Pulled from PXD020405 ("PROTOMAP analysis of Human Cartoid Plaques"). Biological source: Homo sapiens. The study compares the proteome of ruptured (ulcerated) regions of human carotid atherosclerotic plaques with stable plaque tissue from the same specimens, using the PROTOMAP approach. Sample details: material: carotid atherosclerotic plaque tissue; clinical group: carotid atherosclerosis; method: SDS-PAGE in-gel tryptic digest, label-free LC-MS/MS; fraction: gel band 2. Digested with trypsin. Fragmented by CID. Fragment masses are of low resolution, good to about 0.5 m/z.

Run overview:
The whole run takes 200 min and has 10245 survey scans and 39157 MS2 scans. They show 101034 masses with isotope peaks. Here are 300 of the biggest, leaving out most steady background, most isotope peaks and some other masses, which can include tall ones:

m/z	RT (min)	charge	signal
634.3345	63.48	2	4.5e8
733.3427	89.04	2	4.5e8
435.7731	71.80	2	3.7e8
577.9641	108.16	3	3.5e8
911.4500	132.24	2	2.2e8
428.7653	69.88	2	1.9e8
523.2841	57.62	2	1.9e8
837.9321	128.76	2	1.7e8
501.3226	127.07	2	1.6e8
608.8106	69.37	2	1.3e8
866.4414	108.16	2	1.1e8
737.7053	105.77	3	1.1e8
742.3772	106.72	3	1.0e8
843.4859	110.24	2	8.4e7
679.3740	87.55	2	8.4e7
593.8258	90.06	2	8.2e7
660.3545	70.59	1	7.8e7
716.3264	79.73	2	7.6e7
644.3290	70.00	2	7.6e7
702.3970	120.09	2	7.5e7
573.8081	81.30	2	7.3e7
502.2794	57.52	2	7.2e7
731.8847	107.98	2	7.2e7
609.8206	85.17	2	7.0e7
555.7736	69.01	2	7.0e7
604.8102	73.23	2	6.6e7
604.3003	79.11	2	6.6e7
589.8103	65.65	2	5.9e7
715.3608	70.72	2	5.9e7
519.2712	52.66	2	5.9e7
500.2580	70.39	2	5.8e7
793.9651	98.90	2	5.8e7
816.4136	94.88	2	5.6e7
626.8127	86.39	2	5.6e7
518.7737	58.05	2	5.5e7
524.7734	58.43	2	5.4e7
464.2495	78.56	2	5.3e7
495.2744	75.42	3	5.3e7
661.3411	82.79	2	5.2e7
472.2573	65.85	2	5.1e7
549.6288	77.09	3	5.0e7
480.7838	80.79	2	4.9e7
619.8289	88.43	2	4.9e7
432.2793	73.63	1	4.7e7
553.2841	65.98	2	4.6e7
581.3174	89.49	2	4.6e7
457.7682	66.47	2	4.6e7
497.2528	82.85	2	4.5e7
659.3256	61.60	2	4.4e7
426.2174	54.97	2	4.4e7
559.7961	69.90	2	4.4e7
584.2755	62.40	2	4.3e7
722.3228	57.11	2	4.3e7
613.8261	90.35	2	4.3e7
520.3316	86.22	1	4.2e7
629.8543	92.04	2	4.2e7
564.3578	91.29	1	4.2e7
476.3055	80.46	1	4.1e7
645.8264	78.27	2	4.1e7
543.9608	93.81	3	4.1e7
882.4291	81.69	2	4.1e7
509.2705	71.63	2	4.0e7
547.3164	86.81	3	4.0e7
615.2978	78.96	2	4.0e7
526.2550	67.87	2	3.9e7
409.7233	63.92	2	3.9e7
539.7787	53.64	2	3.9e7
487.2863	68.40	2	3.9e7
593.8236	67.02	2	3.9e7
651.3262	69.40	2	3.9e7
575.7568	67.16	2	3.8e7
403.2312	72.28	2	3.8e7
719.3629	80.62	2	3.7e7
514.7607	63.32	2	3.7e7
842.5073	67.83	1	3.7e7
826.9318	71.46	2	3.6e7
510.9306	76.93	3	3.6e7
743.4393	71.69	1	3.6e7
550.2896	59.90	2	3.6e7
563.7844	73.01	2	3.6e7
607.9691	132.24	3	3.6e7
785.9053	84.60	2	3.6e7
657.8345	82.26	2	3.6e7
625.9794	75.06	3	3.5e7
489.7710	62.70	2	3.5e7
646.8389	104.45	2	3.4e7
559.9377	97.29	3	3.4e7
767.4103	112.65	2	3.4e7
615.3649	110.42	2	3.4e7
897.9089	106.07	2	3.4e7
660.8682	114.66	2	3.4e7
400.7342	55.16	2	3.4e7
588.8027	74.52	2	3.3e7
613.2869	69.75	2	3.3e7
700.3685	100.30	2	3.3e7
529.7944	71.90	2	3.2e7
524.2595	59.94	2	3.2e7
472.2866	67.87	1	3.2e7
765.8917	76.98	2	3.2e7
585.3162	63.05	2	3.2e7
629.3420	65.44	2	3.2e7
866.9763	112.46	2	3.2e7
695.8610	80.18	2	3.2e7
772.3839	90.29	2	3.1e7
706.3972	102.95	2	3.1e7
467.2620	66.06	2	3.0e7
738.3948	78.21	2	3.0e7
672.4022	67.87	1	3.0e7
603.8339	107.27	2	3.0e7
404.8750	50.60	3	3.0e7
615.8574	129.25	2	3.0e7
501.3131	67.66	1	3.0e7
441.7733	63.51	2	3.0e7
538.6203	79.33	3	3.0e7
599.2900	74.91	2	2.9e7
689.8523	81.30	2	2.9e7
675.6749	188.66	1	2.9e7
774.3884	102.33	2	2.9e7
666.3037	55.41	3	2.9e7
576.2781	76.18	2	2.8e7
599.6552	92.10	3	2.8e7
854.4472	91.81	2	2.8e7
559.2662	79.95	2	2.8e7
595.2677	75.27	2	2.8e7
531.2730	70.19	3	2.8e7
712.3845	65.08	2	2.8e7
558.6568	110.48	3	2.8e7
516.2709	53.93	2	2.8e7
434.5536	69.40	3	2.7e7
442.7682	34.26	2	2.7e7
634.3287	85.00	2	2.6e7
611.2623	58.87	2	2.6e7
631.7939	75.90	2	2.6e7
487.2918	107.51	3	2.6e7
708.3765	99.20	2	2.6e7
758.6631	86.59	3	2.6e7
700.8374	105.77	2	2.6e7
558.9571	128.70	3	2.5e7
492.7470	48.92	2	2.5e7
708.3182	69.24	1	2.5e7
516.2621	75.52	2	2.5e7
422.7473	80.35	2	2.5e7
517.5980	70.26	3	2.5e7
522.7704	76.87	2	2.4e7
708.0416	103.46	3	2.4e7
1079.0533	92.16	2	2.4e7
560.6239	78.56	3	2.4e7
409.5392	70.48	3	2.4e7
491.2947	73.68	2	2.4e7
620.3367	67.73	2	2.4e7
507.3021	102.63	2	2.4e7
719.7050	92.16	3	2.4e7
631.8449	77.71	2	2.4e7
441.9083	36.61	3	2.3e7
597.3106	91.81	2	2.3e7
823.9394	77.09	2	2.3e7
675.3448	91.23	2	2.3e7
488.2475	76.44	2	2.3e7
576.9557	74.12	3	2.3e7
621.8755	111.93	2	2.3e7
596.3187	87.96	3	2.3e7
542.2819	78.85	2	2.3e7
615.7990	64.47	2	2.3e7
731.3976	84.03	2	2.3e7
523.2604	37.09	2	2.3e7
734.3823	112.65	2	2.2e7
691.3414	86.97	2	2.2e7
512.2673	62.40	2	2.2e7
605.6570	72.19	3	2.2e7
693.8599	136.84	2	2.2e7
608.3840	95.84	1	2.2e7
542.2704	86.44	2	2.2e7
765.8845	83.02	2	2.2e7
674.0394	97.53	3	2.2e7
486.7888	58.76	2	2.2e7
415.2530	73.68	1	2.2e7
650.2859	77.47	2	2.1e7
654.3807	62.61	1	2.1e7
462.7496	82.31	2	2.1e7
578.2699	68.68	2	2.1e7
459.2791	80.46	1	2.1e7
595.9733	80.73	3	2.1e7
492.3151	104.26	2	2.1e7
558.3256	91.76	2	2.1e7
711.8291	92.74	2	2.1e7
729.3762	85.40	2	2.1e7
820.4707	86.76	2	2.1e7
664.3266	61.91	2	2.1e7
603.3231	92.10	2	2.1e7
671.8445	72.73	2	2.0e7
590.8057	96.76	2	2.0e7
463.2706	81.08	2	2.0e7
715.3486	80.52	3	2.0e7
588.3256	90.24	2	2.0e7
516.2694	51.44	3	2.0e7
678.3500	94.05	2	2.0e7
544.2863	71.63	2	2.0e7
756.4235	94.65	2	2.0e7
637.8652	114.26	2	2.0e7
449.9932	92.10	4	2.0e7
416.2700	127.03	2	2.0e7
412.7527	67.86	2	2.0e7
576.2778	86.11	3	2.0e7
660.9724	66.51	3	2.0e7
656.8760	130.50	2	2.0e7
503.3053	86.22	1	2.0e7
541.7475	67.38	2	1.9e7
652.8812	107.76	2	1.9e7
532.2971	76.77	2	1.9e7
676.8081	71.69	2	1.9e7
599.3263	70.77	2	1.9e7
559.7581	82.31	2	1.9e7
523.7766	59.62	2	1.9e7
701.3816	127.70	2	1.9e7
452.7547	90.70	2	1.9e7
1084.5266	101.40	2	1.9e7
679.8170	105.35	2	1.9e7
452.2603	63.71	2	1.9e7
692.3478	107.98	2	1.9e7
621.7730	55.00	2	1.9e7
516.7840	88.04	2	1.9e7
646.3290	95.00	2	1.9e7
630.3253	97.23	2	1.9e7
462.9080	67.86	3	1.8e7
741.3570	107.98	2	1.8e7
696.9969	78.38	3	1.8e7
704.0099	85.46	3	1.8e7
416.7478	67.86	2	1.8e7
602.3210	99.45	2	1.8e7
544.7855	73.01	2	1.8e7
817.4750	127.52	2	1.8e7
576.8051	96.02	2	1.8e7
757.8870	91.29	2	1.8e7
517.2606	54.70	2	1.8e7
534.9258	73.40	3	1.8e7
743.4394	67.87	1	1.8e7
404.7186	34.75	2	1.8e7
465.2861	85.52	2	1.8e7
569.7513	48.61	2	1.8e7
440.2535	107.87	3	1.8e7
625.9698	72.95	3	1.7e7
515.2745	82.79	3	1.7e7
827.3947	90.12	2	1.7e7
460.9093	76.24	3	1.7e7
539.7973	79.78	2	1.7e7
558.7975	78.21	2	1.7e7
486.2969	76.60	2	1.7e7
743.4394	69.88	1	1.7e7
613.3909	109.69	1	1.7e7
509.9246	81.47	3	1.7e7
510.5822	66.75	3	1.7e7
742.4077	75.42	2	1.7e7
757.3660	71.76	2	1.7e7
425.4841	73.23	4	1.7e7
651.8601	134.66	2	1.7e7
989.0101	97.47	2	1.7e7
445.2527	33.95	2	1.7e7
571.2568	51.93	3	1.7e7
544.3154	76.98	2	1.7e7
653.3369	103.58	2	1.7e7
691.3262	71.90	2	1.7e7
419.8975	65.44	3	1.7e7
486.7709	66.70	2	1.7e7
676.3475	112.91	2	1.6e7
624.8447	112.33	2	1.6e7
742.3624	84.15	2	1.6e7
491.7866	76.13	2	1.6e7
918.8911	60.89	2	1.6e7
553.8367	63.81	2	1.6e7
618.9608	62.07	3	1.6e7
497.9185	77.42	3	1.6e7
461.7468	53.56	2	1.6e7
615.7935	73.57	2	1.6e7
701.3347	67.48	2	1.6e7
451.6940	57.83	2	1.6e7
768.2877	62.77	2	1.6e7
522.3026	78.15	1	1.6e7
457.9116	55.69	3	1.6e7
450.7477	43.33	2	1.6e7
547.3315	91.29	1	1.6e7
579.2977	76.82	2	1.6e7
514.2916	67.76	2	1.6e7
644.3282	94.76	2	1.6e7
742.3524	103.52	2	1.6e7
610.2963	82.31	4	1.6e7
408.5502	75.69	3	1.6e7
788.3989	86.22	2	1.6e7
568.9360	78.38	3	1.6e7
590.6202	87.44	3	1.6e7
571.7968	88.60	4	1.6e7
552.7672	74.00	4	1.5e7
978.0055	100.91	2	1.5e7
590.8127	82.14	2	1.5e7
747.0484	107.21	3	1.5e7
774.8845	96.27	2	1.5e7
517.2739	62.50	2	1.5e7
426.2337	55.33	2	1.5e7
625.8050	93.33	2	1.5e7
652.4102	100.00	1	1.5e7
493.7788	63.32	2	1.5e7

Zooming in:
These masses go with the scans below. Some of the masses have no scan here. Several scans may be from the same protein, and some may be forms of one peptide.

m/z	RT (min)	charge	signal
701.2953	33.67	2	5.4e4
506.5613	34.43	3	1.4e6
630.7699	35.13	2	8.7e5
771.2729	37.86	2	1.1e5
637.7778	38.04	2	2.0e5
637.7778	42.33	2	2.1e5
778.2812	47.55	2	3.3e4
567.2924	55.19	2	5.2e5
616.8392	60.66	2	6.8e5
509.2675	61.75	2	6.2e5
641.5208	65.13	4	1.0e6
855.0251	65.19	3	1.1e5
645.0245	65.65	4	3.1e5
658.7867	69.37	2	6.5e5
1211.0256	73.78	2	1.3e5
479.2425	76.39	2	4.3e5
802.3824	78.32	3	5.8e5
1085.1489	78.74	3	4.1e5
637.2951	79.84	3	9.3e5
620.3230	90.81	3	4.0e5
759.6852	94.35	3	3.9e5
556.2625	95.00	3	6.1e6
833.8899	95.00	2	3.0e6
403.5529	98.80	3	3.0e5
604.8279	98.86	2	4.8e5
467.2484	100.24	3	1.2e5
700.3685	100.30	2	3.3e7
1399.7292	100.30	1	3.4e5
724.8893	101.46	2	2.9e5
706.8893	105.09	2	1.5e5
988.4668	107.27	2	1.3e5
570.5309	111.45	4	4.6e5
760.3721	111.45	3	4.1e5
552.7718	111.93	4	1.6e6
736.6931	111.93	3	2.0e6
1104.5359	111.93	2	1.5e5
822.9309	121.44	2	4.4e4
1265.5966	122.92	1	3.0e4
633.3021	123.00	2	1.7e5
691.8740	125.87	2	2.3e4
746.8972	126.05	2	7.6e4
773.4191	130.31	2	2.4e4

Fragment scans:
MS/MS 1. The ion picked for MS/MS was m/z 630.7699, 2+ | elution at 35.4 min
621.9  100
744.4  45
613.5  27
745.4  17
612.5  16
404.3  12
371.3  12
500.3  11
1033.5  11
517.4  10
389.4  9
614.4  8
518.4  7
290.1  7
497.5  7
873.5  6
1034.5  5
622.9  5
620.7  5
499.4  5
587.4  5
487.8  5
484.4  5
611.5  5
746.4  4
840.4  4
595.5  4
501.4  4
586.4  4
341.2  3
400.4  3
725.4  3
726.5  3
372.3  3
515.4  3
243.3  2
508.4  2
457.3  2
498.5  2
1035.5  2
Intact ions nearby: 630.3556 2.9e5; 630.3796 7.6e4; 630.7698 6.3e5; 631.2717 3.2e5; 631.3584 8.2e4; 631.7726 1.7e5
Peaks accounted for: 404.3 -> y3 +PC[Carbamidomethyl]K; 744.4 -> y6 +PEN; 873.5 -> y7 +E; 1033.5 -> y8 +C[Carbamidomethyl]; 517.4 -> b4; 371.3 -> b3-NH3; 499.4 -> b4-H2O; 725.4 -> b6-H2O; 840.4 -> b7-NH3; 586.4 -> a5; 500.3 -> b4-NH3 or y4-H2O; 621.9 -> prec-H2O++; 372.3 -> b3-NH3 M+1; 745.4 -> y6 M+1; 1034.5 -> y8 M+1
ID: QVC[Carbamidomethyl]EPENPC[Carbamidomethyl]K, probability 0.99
Protein: Thrombospondin-2 (THBS2, P35442)

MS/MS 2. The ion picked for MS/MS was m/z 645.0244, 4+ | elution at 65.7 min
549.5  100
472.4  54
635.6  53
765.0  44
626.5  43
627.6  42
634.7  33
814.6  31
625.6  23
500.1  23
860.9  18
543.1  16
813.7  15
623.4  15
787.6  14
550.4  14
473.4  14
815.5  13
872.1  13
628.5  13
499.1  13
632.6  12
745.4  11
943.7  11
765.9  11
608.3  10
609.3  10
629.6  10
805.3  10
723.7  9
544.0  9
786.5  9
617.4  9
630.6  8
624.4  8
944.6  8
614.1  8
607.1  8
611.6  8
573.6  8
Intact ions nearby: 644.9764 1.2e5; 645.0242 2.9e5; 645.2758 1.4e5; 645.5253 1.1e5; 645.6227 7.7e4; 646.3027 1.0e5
Peaks accounted for: 472.4 -> y3 +HC[Carbamidomethyl]R; 745.4 -> y5 +VC[Propionamide]; 765.0 -> y18+++; 607.1 -> b10++; 611.6 -> b15+++; 573.6 -> y13-H2O+++; 473.4 -> y3 M+1
ID: HFATSC[Carbamidomethyl]HQDEYSQQIVC[Propionamide]HC[Carbamidomethyl]R, probability 0.30
Protein: Laminin subunit beta-2 (LAMB2, P55268), if the peptide is right

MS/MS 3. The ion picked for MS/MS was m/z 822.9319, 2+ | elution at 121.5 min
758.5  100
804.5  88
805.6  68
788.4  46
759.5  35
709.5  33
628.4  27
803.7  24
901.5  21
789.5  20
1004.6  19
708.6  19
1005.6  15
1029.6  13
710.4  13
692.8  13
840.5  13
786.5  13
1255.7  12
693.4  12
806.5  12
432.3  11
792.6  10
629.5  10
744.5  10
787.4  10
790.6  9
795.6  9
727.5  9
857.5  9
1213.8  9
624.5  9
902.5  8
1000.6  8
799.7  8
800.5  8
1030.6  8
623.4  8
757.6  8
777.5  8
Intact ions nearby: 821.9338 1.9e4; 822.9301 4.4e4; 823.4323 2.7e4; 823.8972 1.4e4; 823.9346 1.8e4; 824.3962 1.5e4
Peaks accounted for: 432.3 -> y3 +LYH; 628.4 -> y5 +PV; 788.4 -> y6 +C[Carbamidomethyl]; 901.5 -> y7 +I; 1029.6 -> y8 +Q; 744.5 -> b6; 857.5 -> b7 +I; 1213.8 -> b10 +C[Carbamidomethyl]PV; 727.5 -> b6-NH3; 840.5 -> b7-NH3; 1000.6 -> b8-NH3; 629.5 -> y5 M+1; 789.5 -> y6 M+1; 902.5 -> y7 M+1; 1030.6 -> y8 M+1
ID: FLLNQQIC[Carbamidomethyl]PVLYH, probability 0.99
Protein: Phospholipid transfer protein (PLTP, P55058)

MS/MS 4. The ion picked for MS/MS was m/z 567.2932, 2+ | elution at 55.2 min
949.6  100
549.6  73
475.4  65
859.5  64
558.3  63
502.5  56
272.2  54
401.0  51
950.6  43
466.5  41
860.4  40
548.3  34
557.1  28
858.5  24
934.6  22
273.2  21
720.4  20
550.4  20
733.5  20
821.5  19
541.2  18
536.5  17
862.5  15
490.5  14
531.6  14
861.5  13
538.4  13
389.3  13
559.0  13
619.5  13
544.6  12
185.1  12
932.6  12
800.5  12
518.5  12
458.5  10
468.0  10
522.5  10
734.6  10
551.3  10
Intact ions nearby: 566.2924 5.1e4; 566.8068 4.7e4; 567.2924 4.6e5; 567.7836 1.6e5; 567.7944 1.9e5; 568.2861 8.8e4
Peaks accounted for: 389.3 -> y3 +TLR; 518.5 -> y4 +E; 619.5 -> y5 +T; 733.5 -> y6 +N; 862.5 -> y7 +E; 949.6 -> y8 +S; 475.4 -> y8++; 185.1 -> b2 +AI; 272.2 -> b3 +S; 932.6 -> y8-NH3; 558.3 -> prec-H2O++; 734.6 -> y6 M+1; 950.6 -> y8 M+1
ID: AISENTETLR, probability 0.99
Protein: Thrombospondin-2 (THBS2, P35442)

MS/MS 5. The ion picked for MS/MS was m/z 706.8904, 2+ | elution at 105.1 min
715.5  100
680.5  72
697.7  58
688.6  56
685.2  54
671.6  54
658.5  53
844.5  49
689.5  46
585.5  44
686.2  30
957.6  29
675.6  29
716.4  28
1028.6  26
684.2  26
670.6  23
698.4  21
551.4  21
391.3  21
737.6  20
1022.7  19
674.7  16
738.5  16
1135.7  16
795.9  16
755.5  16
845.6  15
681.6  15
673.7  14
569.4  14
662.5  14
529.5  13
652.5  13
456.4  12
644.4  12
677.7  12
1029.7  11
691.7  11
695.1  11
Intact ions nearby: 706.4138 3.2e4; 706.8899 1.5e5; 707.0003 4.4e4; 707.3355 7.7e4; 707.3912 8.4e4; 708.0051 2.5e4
Peaks accounted for: 391.3 -> y3 +SQ[Deamidated]R; 658.5 -> y6 +PGL; 715.5 -> y7 +G; 844.5 -> y8 +E; 957.6 -> y9 +L; 1028.6 -> y10 +A; 456.4 -> b5; 569.4 -> b6 +L; 755.5 -> b8 +EG; 1022.7 -> b11 +PGL; 551.4 -> b6-H2O; 680.5 -> b7-H2O; 737.6 -> b8-H2O; 697.7 -> prec-H2O++; 681.6 -> b7-H2O M+1; 716.4 -> y7 M+1; 845.6 -> y8 M+1; 1029.7 -> y10 M+1
ID: GTLLALEGPGLSQ[Deamidated]R, probability 0.90
Protein: Thrombospondin-2 (THBS2, P35442)

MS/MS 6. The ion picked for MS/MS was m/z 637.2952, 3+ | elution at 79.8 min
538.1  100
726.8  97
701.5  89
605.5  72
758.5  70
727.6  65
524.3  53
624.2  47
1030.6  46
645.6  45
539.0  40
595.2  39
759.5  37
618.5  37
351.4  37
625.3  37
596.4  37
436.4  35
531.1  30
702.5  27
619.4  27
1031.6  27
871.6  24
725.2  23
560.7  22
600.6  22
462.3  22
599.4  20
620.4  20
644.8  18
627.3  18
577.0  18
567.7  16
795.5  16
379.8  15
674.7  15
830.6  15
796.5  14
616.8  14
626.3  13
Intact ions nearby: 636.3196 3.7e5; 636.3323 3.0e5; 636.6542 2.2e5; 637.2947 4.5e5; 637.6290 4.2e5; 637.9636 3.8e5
Peaks accounted for: nothing assigned
ID: unidentified

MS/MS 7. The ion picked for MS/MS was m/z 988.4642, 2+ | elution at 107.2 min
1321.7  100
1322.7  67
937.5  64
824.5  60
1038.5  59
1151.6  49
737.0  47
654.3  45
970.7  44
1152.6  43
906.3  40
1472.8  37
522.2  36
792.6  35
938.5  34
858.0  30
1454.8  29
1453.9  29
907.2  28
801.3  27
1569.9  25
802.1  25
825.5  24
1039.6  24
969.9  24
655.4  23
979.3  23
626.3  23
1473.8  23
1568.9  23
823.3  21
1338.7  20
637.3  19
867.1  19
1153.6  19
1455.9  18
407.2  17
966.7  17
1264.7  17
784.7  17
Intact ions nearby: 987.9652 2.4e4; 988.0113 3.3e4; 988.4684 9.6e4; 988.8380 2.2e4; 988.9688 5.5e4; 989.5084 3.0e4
Peaks accounted for: nothing assigned
ID: no peptide assigned

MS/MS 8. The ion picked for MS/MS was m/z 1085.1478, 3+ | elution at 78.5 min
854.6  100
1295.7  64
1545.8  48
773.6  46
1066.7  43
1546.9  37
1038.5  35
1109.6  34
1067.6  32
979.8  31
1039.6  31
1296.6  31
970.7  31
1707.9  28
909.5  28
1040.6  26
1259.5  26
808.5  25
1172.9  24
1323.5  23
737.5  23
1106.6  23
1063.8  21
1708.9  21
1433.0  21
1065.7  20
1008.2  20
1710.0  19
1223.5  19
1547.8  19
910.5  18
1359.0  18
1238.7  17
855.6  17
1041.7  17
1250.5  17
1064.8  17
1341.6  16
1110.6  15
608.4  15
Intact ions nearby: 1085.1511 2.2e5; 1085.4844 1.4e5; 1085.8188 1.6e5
Peaks accounted for: 608.4 -> y6; 737.5 -> y7 +E; 808.5 -> y8 +A; 909.5 -> y9 +T; 1038.5 -> y10 +E; 1109.6 -> y11 +A; 1238.7 -> y12 +E; 1295.7 -> y13 +G; 1707.9 -> y17; 854.6 -> y17++; 1341.6 -> y27++; 1106.6 -> b10; 1545.8 -> b15; 773.6 -> b15++; 979.8 -> b19++; 1008.2 -> b20++ +G; 1172.9 -> b23++ +EAE; 1223.5 -> b24++ +T; 1323.5 -> b26++ +AE; 1359.0 -> b27++ +A; 970.7 -> b19-H2O++; 1063.8 -> b21-H2O++; 910.5 -> y9 M+1; 1110.6 -> y11 M+1; 1296.6 -> y13 M+1; 1546.9 -> b15 M+1; 1708.9 -> y17 M+1
ID: GQEEQPTHQAPAEAAPESVGEAETAEAM[Oxidation]GSAR with an M+1 precursor, probability 0.75; alternatively GQEEQPTHQ[Deamidated]APAEAAPESVGEAETAEAM[Oxidation]GSAR, probability 0.10
Protein: Apolipoprotein B receptor (APOBR, Q0VD83)

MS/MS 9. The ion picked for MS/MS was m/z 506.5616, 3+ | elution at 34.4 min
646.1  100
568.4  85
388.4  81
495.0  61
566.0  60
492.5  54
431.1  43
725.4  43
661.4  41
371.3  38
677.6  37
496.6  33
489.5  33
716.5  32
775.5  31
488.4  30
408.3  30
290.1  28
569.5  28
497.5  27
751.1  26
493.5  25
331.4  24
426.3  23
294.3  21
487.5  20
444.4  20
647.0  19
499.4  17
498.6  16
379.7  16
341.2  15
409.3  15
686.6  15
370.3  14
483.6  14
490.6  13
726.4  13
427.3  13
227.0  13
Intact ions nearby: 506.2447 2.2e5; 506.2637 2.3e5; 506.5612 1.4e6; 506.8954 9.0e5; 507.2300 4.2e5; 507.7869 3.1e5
Peaks accounted for: 661.4 -> y5; 331.4 -> y5++; 775.5 -> y6 +N; 566.0 -> y9++ +EPE; 646.1 -> y10++ +C[Carbamidomethyl]; 431.1 -> y10+++; 370.3 -> b3-H2O; 388.4 -> y6++ or b3; 686.6 -> b11++ or y11-H2O++
ID: QVC[Carbamidomethyl]EPENPC[Carbamidomethyl]KD[Methyl]K, probability 0.30; alternatively QVC[Carbamidomethyl]EPENPC[Carbamidomethyl]K[Methyl]DK, probability 0.10
Protein: Thrombospondin-2 (THBS2, P35442), if the peptide is right

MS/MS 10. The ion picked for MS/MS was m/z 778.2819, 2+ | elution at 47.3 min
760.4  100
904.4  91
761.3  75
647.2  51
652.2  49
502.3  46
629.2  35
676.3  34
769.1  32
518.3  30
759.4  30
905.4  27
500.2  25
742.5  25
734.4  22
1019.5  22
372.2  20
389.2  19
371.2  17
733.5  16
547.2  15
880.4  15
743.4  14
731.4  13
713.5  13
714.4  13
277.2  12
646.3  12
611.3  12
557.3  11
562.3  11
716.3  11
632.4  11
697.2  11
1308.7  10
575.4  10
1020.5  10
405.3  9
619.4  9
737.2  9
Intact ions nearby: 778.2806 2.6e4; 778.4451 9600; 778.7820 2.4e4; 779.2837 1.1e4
Peaks accounted for: 619.4 -> y6; 676.3 -> y7 +G; 904.4 -> y9 +PM; 1019.5 -> y10 +D; 652.2 -> b5; 880.4 -> b7 +PM; 769.1 -> prec-H2O++; 905.4 -> y9 M+1; 1020.5 -> y10 M+1
ID: SC[Carbamidomethyl]DC[Propionamide]DPMGSQDGGR, probability 0.40
Protein: Laminin subunit beta-2 (LAMB2, P55268), if the peptide is right

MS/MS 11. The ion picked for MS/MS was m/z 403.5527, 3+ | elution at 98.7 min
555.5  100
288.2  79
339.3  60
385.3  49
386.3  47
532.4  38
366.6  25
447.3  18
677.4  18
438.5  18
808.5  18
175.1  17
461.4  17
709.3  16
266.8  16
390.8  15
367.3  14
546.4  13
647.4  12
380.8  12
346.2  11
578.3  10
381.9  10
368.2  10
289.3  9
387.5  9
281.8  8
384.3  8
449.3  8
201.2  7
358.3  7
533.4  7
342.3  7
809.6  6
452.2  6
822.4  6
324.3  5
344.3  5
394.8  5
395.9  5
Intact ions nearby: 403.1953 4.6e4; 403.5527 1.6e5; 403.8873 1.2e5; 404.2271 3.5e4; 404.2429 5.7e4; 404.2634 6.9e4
Peaks accounted for: 175.1 -> y1 +R; 288.2 -> y2 +L; 201.2 -> y3++ +L; 532.4 -> y4 +M; 266.8 -> y4++; 647.4 -> y5 +D; 324.3 -> y5++; 380.8 -> y6++ +L; 438.5 -> y7++ +D; 555.5 -> y9++ +PH; 449.3 -> b4; 281.8 -> b5++ +L; 677.4 -> b6 +D; 339.3 -> b6++; 808.5 -> b7 +M; 461.4 -> b8++ +L; 384.3 -> y3-NH3; 546.4 -> y9-H2O++; 452.2 -> b8-H2O++; 533.4 -> y4 M+1; 809.6 -> b7 M+1
ID: VPHDLDMLLR, probability 0.99
Protein: Phospholipid transfer protein (PLTP, P55058)

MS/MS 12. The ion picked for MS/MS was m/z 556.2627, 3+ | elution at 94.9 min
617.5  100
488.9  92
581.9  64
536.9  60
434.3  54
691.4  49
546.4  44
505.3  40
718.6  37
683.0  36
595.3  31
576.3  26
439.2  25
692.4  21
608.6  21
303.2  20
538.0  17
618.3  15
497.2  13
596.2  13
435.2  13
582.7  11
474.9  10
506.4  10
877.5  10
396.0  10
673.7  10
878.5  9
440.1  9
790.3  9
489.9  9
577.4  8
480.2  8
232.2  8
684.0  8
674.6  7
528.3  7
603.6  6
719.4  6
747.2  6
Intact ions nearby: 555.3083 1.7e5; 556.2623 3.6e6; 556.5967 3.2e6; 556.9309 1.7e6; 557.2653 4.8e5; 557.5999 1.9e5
Peaks accounted for: 232.2 -> y2 +GR; 303.2 -> y3 +A; 434.3 -> y4 +M; 505.3 -> y5 +A; 576.3 -> y6 +A; 691.4 -> y7 +D; 790.3 -> y8 +V; 396.0 -> y8++; 536.9 -> y11++ +PGQ; 439.2 -> b3 +DWH; 595.3 -> b5 +GV; 877.5 -> b8 +PGQ; 546.4 -> b10++ +VD; 581.9 -> b11++ +A; 617.5 -> b12++ +A; 683.0 -> b13++ +M; 718.6 -> b14++ +A; 747.2 -> b15++ +G; 435.2 -> y4 M+1; 440.1 -> b3 M+1; 506.4 -> y5 M+1; 577.4 -> y6 M+1; 596.2 -> b5 M+1
ID: DWHGVPGQVDAAMAGR, probability 0.99
Protein: Vitronectin (VTN, P04004)

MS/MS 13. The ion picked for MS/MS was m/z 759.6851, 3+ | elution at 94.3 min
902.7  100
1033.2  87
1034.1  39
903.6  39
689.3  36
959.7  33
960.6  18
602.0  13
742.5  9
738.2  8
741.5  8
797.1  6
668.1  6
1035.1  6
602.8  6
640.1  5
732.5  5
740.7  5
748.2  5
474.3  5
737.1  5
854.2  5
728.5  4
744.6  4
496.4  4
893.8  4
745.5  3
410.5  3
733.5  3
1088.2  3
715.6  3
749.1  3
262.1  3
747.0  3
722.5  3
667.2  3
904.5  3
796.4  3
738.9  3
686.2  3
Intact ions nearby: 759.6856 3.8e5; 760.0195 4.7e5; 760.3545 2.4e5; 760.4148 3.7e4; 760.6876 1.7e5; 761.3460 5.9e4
Peaks accounted for: 496.4 -> y9++; 732.5 -> y13++; 854.2 -> y15++ +DQ; 902.7 -> y16++ +P; 959.7 -> y17++ +N; 1033.2 -> y18++ +F; 689.3 -> y18+++; 474.3 -> b4; 686.2 -> b6 +PD; 602.0 -> y16+++ or y11-NH3++
ID: LVFNPDQEDLDGDGRGDIC[Propionamide]K, probability 0.30
Protein: Thrombospondin-2 (THBS2, P35442), if the peptide is right

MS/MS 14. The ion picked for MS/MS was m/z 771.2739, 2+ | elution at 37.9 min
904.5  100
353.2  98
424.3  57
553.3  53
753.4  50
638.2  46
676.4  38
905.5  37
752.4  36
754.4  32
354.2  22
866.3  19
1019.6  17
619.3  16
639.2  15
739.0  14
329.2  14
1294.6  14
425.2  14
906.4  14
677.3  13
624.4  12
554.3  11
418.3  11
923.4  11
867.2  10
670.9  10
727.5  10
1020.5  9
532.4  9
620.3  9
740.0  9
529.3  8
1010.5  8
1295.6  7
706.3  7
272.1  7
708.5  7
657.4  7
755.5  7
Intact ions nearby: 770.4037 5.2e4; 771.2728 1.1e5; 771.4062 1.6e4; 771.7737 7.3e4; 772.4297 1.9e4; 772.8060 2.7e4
Peaks accounted for: 532.4 -> y5; 619.3 -> y6 +S; 676.4 -> y7 +G; 904.5 -> y9 +PM; 1019.6 -> y10 +D; 1294.6 -> y12 +DC[Carbamidomethyl]; 638.2 -> b5; 866.3 -> b7 +PM; 923.4 -> b8 +G; 1010.5 -> b9 +S; 272.1 -> y3-NH3; 639.2 -> b5 M+1; 677.3 -> y7 M+1; 867.2 -> b7 M+1; 905.5 -> y9 M+1; 1020.5 -> y10 M+1; 1295.6 -> y12 M+1
ID: SC[Carbamidomethyl]DC[Carbamidomethyl]DPMGSQDGGR, probability 0.99
Protein: Laminin subunit beta-2 (LAMB2, P55268)

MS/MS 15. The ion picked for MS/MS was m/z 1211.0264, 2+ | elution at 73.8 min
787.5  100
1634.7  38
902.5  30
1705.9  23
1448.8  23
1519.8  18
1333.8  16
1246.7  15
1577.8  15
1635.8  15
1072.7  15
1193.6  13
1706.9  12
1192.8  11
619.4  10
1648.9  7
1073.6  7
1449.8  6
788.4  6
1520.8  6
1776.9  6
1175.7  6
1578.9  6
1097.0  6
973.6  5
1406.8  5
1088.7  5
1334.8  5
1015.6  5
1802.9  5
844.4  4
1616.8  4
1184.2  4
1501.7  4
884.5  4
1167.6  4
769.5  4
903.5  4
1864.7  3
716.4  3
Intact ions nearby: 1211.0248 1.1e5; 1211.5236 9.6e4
Peaks accounted for: 619.4 -> y6; 787.5 -> y8 +PA; 902.5 -> y9 +D; 1015.6 -> y10 +L; 1072.7 -> y11 +G; 1246.7 -> y12 +C[Propionamide]; 1333.8 -> y13 +S; 1448.8 -> y14 +D; 1577.8 -> y15 +E; 1648.9 -> y16 +A; 1705.9 -> y17 +G; 1776.9 -> y18 +A; 1097.0 -> y22++; 716.4 -> b7; 973.6 -> b10 +GAE; 1088.7 -> b11 +D; 1175.7 -> b12 +S; 1406.8 -> b14 +C[Propionamide]G; 1519.8 -> b15 +L; 1634.7 -> b16 +D; 1802.9 -> b18 +PA; 769.5 -> y8-H2O; 884.5 -> y9-H2O; 1501.7 -> b15-H2O; 1616.8 -> b16-H2O; 788.4 -> y8 M+1; 903.5 -> y9 M+1; 1073.6 -> y11 M+1; 1334.8 -> y13 M+1; 1449.8 -> y14 M+1; 1520.8 -> b15 M+1; 1578.9 -> y15 M+1; 1635.8 -> b16 M+1; 1706.9 -> y17 M+1
ID: VEAEESAGAEDSC[Propionamide]GLDPAGSQTAR, probability 0.75
Protein: Apolipoprotein B receptor (APOBR, Q0VD83), if the peptide is right

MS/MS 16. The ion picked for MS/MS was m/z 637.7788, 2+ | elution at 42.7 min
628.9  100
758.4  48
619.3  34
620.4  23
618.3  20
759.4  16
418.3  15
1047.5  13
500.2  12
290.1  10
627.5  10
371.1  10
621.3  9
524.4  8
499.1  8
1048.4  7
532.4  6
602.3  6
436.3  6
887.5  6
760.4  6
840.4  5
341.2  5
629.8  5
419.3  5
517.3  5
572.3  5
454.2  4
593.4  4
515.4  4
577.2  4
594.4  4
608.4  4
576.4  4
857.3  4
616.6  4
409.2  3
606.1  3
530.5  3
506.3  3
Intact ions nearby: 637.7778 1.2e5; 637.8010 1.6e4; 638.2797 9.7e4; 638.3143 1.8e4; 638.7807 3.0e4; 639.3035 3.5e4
Against scan 1, the neutral mass is about 14.02 Da heavier. Shared peaks include scan 1's b4. Shifted by that mass: that scan's y3 to 418.3, y6 to 758.4, y7 to 887.5, y8 to 1047.5.
Peaks accounted for: 418.3 -> y3 +PC[Propionamide]K; 532.4 -> y4 +N; 758.4 -> y6 +PE; 887.5 -> y7 +E; 1047.5 -> y8 +C[Carbamidomethyl]; 524.4 -> y8++; 517.3 -> b4; 371.1 -> b3-NH3; 500.2 -> b4-NH3; 840.4 -> b7-NH3; 628.9 -> prec-H2O++; 419.3 -> y3 M+1; 759.4 -> y6 M+1; 1048.4 -> y8 M+1
ID: QVC[Carbamidomethyl]EPENPC[Propionamide]K, probability 0.75
Protein: Thrombospondin-2 (THBS2, P35442), if the peptide is right

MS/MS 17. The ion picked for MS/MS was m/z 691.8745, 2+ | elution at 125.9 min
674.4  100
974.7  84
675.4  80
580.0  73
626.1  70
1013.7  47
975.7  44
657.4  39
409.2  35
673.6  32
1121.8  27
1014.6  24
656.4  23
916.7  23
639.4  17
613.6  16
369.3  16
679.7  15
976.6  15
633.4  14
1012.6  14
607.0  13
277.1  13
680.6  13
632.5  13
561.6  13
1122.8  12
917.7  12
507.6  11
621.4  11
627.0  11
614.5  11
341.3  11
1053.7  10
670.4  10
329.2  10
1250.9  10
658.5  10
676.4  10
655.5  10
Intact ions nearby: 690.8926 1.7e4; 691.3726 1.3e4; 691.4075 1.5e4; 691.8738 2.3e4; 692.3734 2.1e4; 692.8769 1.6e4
Peaks accounted for: 409.2 -> y3 +FEN; 621.4 -> y5 +LV; 607.0 -> y10++; 974.7 -> b9; 1121.8 -> b10 +F; 561.6 -> b10++; 1250.9 -> b11 +E; 626.1 -> b11++; 975.7 -> b9 M+1; 1122.8 -> b10 M+1
ID: GLLQNVHLVFEN, probability 0.40
Protein: Thrombospondin-2 (THBS2, P35442), if the peptide is right

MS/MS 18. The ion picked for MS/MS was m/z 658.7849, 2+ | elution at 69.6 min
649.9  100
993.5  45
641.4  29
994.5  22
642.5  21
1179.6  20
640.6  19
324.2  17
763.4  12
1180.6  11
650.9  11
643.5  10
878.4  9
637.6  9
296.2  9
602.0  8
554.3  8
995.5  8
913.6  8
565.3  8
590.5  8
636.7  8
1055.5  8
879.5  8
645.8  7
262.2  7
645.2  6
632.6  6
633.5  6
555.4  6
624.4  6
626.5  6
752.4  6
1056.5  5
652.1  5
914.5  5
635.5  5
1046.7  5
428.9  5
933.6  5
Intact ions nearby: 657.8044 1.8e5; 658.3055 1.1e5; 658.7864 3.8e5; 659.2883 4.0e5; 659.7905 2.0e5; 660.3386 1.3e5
Peaks accounted for: 262.2 -> y2 +SR; 565.3 -> y4 +C[Carbamidomethyl]E[Methyl]; 763.4 -> y6 +VV; 878.4 -> y7 +D; 993.5 -> y8 +D; 1179.6 -> y9 +W; 590.5 -> y9++; 324.2 -> b2 +HW; 554.3 -> b4 +DD; 752.4 -> b6 +VV; 1055.5 -> b8 +C[Carbamidomethyl]E[Methyl]; 296.2 -> a2; 649.9 -> prec-H2O++; 994.5 -> y8 M+1; 1056.5 -> b8 M+1; 1180.6 -> y9 M+1
ID: HWDDVVC[Carbamidomethyl]E[Methyl]SR, probability 0.90
Protein: Laminin subunit beta-2 (LAMB2, P55268)

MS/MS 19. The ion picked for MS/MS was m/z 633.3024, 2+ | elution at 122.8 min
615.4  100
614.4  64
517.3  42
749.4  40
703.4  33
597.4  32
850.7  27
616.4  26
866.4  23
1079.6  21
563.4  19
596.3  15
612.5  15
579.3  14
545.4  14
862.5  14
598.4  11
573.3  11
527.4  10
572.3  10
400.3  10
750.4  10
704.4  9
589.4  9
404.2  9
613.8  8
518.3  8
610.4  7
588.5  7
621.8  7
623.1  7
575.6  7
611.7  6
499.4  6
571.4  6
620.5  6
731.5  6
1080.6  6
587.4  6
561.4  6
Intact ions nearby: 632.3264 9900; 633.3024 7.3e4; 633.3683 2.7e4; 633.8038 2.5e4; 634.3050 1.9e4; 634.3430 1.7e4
Peaks accounted for: 404.2 -> y4; 517.3 -> y5 +L; 703.4 -> y6 +W; 866.4 -> y7 +Y; 400.3 -> b4; 563.4 -> b5 +Y; 749.4 -> b6 +W; 862.5 -> b7 +L; 1079.6 -> b9 +GC[Carbamidomethyl]; 499.4 -> y5-H2O; 545.4 -> b5-H2O; 731.5 -> b6-H2O; 518.3 -> y5 M+1; 704.4 -> y6 M+1; 750.4 -> b6 M+1; 1080.6 -> b9 M+1
ID: SIAQYWLGC[Carbamidomethyl]PA, probability 0.99
Protein: Vitronectin (VTN, P04004)

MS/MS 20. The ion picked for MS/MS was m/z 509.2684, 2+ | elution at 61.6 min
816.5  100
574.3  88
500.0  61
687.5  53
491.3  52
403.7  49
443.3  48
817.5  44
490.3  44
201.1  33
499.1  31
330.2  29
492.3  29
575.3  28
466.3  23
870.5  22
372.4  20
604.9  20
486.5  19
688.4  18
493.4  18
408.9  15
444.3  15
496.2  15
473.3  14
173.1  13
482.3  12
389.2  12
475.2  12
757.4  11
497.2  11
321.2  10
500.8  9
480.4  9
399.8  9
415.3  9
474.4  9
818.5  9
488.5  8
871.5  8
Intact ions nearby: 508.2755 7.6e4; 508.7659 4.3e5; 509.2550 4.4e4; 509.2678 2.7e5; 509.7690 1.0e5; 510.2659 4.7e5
Peaks accounted for: 389.2 -> y3 +ELK; 574.3 -> y5 +GQ; 687.5 -> y6 +L; 816.5 -> y7 +E; 408.9 -> y7++; 473.3 -> y8++ +E; 201.1 -> b2 +AE; 330.2 -> b3 +E; 443.3 -> b4 +L; 757.4 -> b7 +GQE; 870.5 -> b8 +L; 482.3 -> b5-H2O; 173.1 -> a2; 500.0 -> prec-H2O++; 444.3 -> b4 M+1; 575.3 -> y5 M+1; 688.4 -> y6 M+1; 817.5 -> y7 M+1; 871.5 -> b8 M+1
ID: AEELGQELK with an M+1 precursor, probability 0.90
Protein: Nuclear mitotic apparatus protein 1 (NUMA1, Q14980)

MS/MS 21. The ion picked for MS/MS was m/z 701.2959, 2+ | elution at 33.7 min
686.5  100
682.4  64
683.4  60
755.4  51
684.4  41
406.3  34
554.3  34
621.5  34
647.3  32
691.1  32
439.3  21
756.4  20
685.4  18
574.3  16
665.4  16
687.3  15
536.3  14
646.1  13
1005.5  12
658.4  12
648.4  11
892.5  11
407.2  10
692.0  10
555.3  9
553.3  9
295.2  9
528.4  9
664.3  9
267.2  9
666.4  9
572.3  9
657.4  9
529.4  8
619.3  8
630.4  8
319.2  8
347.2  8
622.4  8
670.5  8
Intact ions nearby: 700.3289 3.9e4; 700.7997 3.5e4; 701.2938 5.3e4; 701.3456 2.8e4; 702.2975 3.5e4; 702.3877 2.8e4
Peaks accounted for: 658.4 -> y6; 755.4 -> y7 +P; 892.5 -> y8 +H; 528.4 -> y9++ +Y; 347.2 -> b3 +C[Propionamide]GD; 647.3 -> b5 +YH; 319.2 -> a3; 619.3 -> a5; 648.4 -> b5 M+1; 756.4 -> y7 M+1
ID: C[Propionamide]GDYHPEGEAPR, probability 0.35
Protein: Apolipoprotein B receptor (APOBR, Q0VD83), if the peptide is right

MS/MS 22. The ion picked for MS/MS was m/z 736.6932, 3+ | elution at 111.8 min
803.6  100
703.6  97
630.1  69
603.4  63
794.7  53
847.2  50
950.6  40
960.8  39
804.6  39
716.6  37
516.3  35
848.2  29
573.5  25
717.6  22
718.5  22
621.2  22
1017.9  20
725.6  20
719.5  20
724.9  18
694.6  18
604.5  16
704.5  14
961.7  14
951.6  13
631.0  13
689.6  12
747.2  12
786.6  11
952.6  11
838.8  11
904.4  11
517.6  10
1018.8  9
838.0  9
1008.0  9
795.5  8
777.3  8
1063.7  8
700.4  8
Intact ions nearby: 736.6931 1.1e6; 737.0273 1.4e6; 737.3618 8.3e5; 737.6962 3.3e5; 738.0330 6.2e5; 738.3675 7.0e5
Peaks accounted for: 516.3 -> y4; 603.4 -> y5 +S; 716.6 -> y6 +I; 950.6 -> y8 +FS; 1063.7 -> y9 +L; 1008.0 -> y17++; 573.5 -> b10++; 630.1 -> b11++ +L; 703.6 -> b12++ +F; 747.2 -> b13++ +S; 847.2 -> b15++ +IS; 960.8 -> b17++ +NI; 1017.9 -> b18++ +N; 786.6 -> y7-NH3; 694.6 -> b12-H2O++; 794.7 -> b14-H2O++; 838.0 -> b15-H2O++; 803.6 -> y7 or b14++; 604.5 -> y5 M+1; 717.6 -> y6 M+1; 951.6 -> y8 M+1
ID: GHQDKDTTFDLFSISNINR, probability 0.99
Protein: Thrombospondin-2 (THBS2, P35442)

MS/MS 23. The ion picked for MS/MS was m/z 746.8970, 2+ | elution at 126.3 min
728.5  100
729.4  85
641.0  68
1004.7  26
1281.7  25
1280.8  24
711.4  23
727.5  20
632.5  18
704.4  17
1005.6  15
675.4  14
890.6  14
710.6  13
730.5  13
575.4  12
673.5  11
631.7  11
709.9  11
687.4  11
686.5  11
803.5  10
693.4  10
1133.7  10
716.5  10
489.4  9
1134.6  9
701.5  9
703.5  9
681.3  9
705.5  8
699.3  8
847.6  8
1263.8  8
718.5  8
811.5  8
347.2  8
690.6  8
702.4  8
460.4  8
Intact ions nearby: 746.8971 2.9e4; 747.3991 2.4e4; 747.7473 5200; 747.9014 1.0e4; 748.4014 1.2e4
Peaks accounted for: 347.2 -> y3 +LSK; 460.4 -> y4 +I; 575.4 -> y5 +D; 704.4 -> y6 +E; 803.5 -> y7 +V; 890.6 -> y8 +S; 1004.7 -> y9 +N; 1133.7 -> y10 +E; 1280.8 -> y11 +F; 641.0 -> y11++; 489.4 -> b4; 686.5 -> y6-H2O; 687.4 -> y6-NH3; 1263.8 -> y11-NH3; 673.5 -> b6-NH3; 705.5 -> y6 M+1; 1005.6 -> y9 M+1; 1134.6 -> y10 M+1
ID: LVFENSVEDILSK, probability 0.99
Protein: Thrombospondin-2 (THBS2, P35442)

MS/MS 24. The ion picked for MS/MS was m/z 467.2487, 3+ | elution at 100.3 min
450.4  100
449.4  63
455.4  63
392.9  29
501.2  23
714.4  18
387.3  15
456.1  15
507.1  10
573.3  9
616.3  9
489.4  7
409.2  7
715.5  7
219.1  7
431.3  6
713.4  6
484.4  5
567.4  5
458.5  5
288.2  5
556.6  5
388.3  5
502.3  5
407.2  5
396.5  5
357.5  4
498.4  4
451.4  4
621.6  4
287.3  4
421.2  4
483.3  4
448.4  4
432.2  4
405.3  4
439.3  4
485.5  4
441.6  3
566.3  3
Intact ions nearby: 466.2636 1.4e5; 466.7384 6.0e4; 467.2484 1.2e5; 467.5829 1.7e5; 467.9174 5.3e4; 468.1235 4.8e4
Peaks accounted for: 288.2 -> y2 +IR; 387.3 -> y3 +V; 573.3 -> y4 +W; 392.9 -> y6++ +PN; 450.4 -> y7++ +D; 621.6 -> y10++ +TQI; 501.2 -> b5; 616.3 -> b6 +D; 713.4 -> b7 +P; 483.3 -> b5-H2O; 507.1 -> y8++ or b9++; 502.3 -> b5 M+1
ID: GTTQIDPNWVIR, probability 0.99
Protein: Thrombospondin-2 (THBS2, P35442)

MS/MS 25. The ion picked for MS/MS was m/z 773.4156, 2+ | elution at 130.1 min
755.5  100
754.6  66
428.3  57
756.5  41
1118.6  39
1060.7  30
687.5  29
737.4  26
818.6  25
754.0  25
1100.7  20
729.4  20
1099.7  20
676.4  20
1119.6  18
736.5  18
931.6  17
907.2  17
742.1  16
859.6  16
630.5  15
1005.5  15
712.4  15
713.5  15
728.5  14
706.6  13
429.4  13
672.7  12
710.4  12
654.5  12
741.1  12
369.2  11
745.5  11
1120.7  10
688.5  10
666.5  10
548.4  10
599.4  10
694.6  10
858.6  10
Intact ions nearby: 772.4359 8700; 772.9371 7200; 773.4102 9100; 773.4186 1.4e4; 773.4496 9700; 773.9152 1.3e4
Peaks accounted for: 630.5 -> y6; 687.5 -> y7 +G; 818.6 -> y8 +M; 931.6 -> y9 +L; 1060.7 -> y10 +E; 728.5 -> b7; 859.6 -> b8 +M; 369.2 -> b4-H2O; 710.4 -> b7-H2O; 688.5 -> y7 M+1
ID: EAGEVELMGVLALSK, probability 0.90
Protein: Apolipoprotein B receptor (APOBR, Q0VD83)

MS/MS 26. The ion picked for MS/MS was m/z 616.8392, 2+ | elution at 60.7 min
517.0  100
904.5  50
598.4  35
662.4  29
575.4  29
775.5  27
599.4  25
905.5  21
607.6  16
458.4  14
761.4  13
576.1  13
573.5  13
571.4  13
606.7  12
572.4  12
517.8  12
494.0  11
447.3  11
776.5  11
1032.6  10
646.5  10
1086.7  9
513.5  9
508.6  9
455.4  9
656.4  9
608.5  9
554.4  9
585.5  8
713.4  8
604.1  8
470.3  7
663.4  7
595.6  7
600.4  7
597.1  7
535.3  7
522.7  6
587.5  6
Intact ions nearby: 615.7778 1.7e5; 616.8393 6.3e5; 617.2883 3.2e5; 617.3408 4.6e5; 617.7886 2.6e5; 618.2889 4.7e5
Peaks accounted for: nothing assigned
ID: none found

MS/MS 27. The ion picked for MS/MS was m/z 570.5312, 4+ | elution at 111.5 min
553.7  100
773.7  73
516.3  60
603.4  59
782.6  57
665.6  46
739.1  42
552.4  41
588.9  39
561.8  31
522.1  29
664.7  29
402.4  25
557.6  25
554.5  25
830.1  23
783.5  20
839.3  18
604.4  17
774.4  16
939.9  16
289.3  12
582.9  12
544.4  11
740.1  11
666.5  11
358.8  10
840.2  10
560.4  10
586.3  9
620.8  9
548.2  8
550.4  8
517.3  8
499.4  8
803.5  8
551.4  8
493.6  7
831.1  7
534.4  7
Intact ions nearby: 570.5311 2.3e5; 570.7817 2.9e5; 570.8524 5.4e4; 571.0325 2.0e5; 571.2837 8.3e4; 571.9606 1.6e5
Against scan 22, this peptide measures about 71.04 Da heavier. Shared peaks include scan 22's y4 and y5. Moved by the same mass, divided by the ion's charge: that scan's b11++ to 665.6 (b12++ here), b12++ to 739.1 (b13++ here), b13++ to 782.6 (b14++ here).
Peaks accounted for: 289.3 -> y2 +NR; 402.4 -> y3 +I; 516.3 -> y4 +N; 603.4 -> y5 +S; 358.8 -> y6++ +I; 803.5 -> y7 +S; 665.6 -> b12++; 739.1 -> b13++ +F; 782.6 -> b14++ +S; 522.1 -> b14+++; 839.3 -> b15++ +I; 588.9 -> b16+++ +S; 939.9 -> b17++ +N; 499.4 -> y4-NH3; 586.3 -> y5-NH3; 773.7 -> b14-H2O++; 830.1 -> b15-H2O++; 517.3 -> y4 M+1; 604.4 -> y5 M+1
ID: AGHQDKDTTFDLFSISNINR, probability 0.90
Protein: Thrombospondin-2 (THBS2, P35442)

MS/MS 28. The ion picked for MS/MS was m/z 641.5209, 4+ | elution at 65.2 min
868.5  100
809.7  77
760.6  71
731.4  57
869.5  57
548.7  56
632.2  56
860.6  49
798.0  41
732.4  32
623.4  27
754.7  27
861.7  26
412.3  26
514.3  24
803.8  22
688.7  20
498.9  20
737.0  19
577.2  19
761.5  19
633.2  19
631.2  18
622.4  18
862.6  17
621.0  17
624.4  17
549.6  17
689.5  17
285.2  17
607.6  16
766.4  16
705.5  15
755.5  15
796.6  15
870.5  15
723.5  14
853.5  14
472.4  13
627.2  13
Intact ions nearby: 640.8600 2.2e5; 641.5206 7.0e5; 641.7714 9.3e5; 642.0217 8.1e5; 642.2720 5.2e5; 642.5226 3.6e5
Peaks accounted for: 472.4 -> y3 +HC[Carbamidomethyl]R; 632.2 -> y4 +C[Carbamidomethyl]; 731.4 -> y5 +V; 798.0 -> y12++; 760.6 -> y18+++; 809.7 -> y19+++ +F; 285.2 -> b2 +HF; 607.6 -> b10++; 688.7 -> b11++ +Y; 796.6 -> b13++ +SQ; 860.6 -> b14++ +Q; 723.5 -> b12-H2O++; 633.2 -> y4 M+1
ID: HFATSC[Carbamidomethyl]HQDEYSQQIVC[Carbamidomethyl]HC[Carbamidomethyl]R, probability 0.99
Protein: Laminin subunit beta-2 (LAMB2, P55268)

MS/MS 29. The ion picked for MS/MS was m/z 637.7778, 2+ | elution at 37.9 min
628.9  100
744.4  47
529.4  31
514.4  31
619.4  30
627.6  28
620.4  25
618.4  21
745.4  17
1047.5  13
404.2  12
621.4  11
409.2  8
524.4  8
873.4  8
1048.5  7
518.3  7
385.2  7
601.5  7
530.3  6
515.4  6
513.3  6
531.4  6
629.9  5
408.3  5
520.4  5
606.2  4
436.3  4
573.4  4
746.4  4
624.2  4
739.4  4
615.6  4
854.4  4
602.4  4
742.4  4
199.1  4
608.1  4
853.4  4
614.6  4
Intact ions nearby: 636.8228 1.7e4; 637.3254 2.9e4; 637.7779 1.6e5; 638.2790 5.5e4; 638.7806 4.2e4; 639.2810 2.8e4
Against scan 1, the neutral mass is about 14.02 Da heavier. Shared peaks include scan 1's y3, y6 and y7. Shifted by that mass: that scan's y8 to 1047.5.
Peaks accounted for: 404.2 -> y3 +PC[Carbamidomethyl]K; 518.3 -> y4 +N; 744.4 -> y6 +PE; 873.4 -> y7 +E; 1047.5 -> y8 +C[Propionamide]; 524.4 -> y8++; 385.2 -> b3-NH3; 513.3 -> b4-H2O; 739.4 -> b6-H2O; 853.4 -> b7-H2O; 854.4 -> b7-NH3; 628.9 -> prec-H2O++; 745.4 -> y6 M+1; 1048.5 -> y8 M+1
ID: QVC[Propionamide]EPENPC[Carbamidomethyl]K, probability 0.90
Protein: Thrombospondin-2 (THBS2, P35442)

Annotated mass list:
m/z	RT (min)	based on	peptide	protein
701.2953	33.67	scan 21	C[Propionamide]GDYHPEGEAPR (only a guess)	APOBR, if the peptide is right
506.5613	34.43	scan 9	QVC[Carbamidomethyl]EPENPC[Carbamidomethyl]KD[Methyl]K (only a guess)	THBS2, if the peptide is right
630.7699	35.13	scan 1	QVC[Carbamidomethyl]EPENPC[Carbamidomethyl]K	THBS2
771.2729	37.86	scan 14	SC[Carbamidomethyl]DC[Carbamidomethyl]DPMGSQDGGR	LAMB2
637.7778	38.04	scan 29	QVC[Propionamide]EPENPC[Carbamidomethyl]K	THBS2
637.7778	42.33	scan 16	QVC[Carbamidomethyl]EPENPC[Propionamide]K (uncertain)	THBS2, if the peptide is right
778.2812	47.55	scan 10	SC[Carbamidomethyl]DC[Propionamide]DPMGSQDGGR (only a guess)	LAMB2, if the peptide is right
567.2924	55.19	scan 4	AISENTETLR	THBS2
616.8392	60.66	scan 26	unassigned	-
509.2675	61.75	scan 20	AEELGQELK with an M+1 precursor	NUMA1
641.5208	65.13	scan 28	HFATSC[Carbamidomethyl]HQDEYSQQIVC[Carbamidomethyl]HC[Carbamidomethyl]R	LAMB2
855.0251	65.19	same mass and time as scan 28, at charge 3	HFATSC[Carbamidomethyl]HQDEYSQQIVC[Carbamidomethyl]HC[Carbamidomethyl]R	LAMB2
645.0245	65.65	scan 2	HFATSC[Carbamidomethyl]HQDEYSQQIVC[Propionamide]HC[Carbamidomethyl]R (only a guess)	LAMB2, if the peptide is right
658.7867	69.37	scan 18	HWDDVVC[Carbamidomethyl]E[Methyl]SR	LAMB2
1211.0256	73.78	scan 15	VEAEESAGAEDSC[Propionamide]GLDPAGSQTAR (uncertain)	APOBR, if the peptide is right
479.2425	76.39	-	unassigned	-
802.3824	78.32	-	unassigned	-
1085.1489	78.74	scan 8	GQEEQPTHQAPAEAAPESVGEAETAEAM[Oxidation]GSAR with an M+1 precursor (uncertain)	APOBR
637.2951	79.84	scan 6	unassigned	-
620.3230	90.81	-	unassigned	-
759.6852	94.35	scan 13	LVFNPDQEDLDGDGRGDIC[Propionamide]K (only a guess)	THBS2, if the peptide is right
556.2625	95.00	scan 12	DWHGVPGQVDAAMAGR	VTN
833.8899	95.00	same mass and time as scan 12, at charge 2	DWHGVPGQVDAAMAGR	VTN
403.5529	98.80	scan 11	VPHDLDMLLR	PLTP
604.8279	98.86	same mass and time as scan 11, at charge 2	VPHDLDMLLR	PLTP
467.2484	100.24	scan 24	GTTQIDPNWVIR	THBS2
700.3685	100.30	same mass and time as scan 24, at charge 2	GTTQIDPNWVIR	THBS2
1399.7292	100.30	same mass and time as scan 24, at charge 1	GTTQIDPNWVIR	THBS2
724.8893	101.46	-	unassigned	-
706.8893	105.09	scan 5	GTLLALEGPGLSQ[Deamidated]R	THBS2
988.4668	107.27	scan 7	unassigned	-
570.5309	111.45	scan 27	AGHQDKDTTFDLFSISNINR	THBS2
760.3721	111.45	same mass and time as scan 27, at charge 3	AGHQDKDTTFDLFSISNINR	THBS2
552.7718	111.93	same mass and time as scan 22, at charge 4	GHQDKDTTFDLFSISNINR	THBS2
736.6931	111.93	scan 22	GHQDKDTTFDLFSISNINR	THBS2
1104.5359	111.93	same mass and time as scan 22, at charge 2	GHQDKDTTFDLFSISNINR	THBS2
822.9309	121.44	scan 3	FLLNQQIC[Carbamidomethyl]PVLYH	PLTP
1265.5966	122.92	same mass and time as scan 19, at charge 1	SIAQYWLGC[Carbamidomethyl]PA	VTN
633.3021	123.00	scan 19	SIAQYWLGC[Carbamidomethyl]PA	VTN
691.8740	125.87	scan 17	GLLQNVHLVFEN (only a guess)	THBS2, if the peptide is right
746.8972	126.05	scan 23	LVFENSVEDILSK	THBS2
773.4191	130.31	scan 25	EAGEVELMGVLALSK	APOBR

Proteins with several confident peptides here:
- Scans 1, 4, 5, 22, 23, 24, 27 and 29: 7 peptides of Thrombospondin-2 (THBS2, P35442). These scans cover residues 18-37, 98-111, 211-223, 236-245, 644-653 and 971-982 of its 1172 residues. Scans 9, 13, 16 and 17 may belong here too.
- Scans 3 and 11: 2 peptides of Phospholipid transfer protein (PLTP, P55058). These scans cover residues 178-190 and 295-304 of its 493 residues.
- Scans 8 and 25: 2 peptides of Apolipoprotein B receptor (APOBR, Q0VD83). These scans cover residues 581-595 and 945-976 of its 1097 residues. Scans 15 and 21 may belong here too.
- Scans 12 and 19: 2 peptides of Vitronectin (VTN, P04004). These scans cover residues 338-353 and 464-474 of its 478 residues.
- Scans 14, 18 and 28: 3 peptides of Laminin subunit beta-2 (LAMB2, P55268). These scans cover residues 196-205, 409-422 and 938-957 of its 1798 residues. Scans 2 and 10 may belong here too.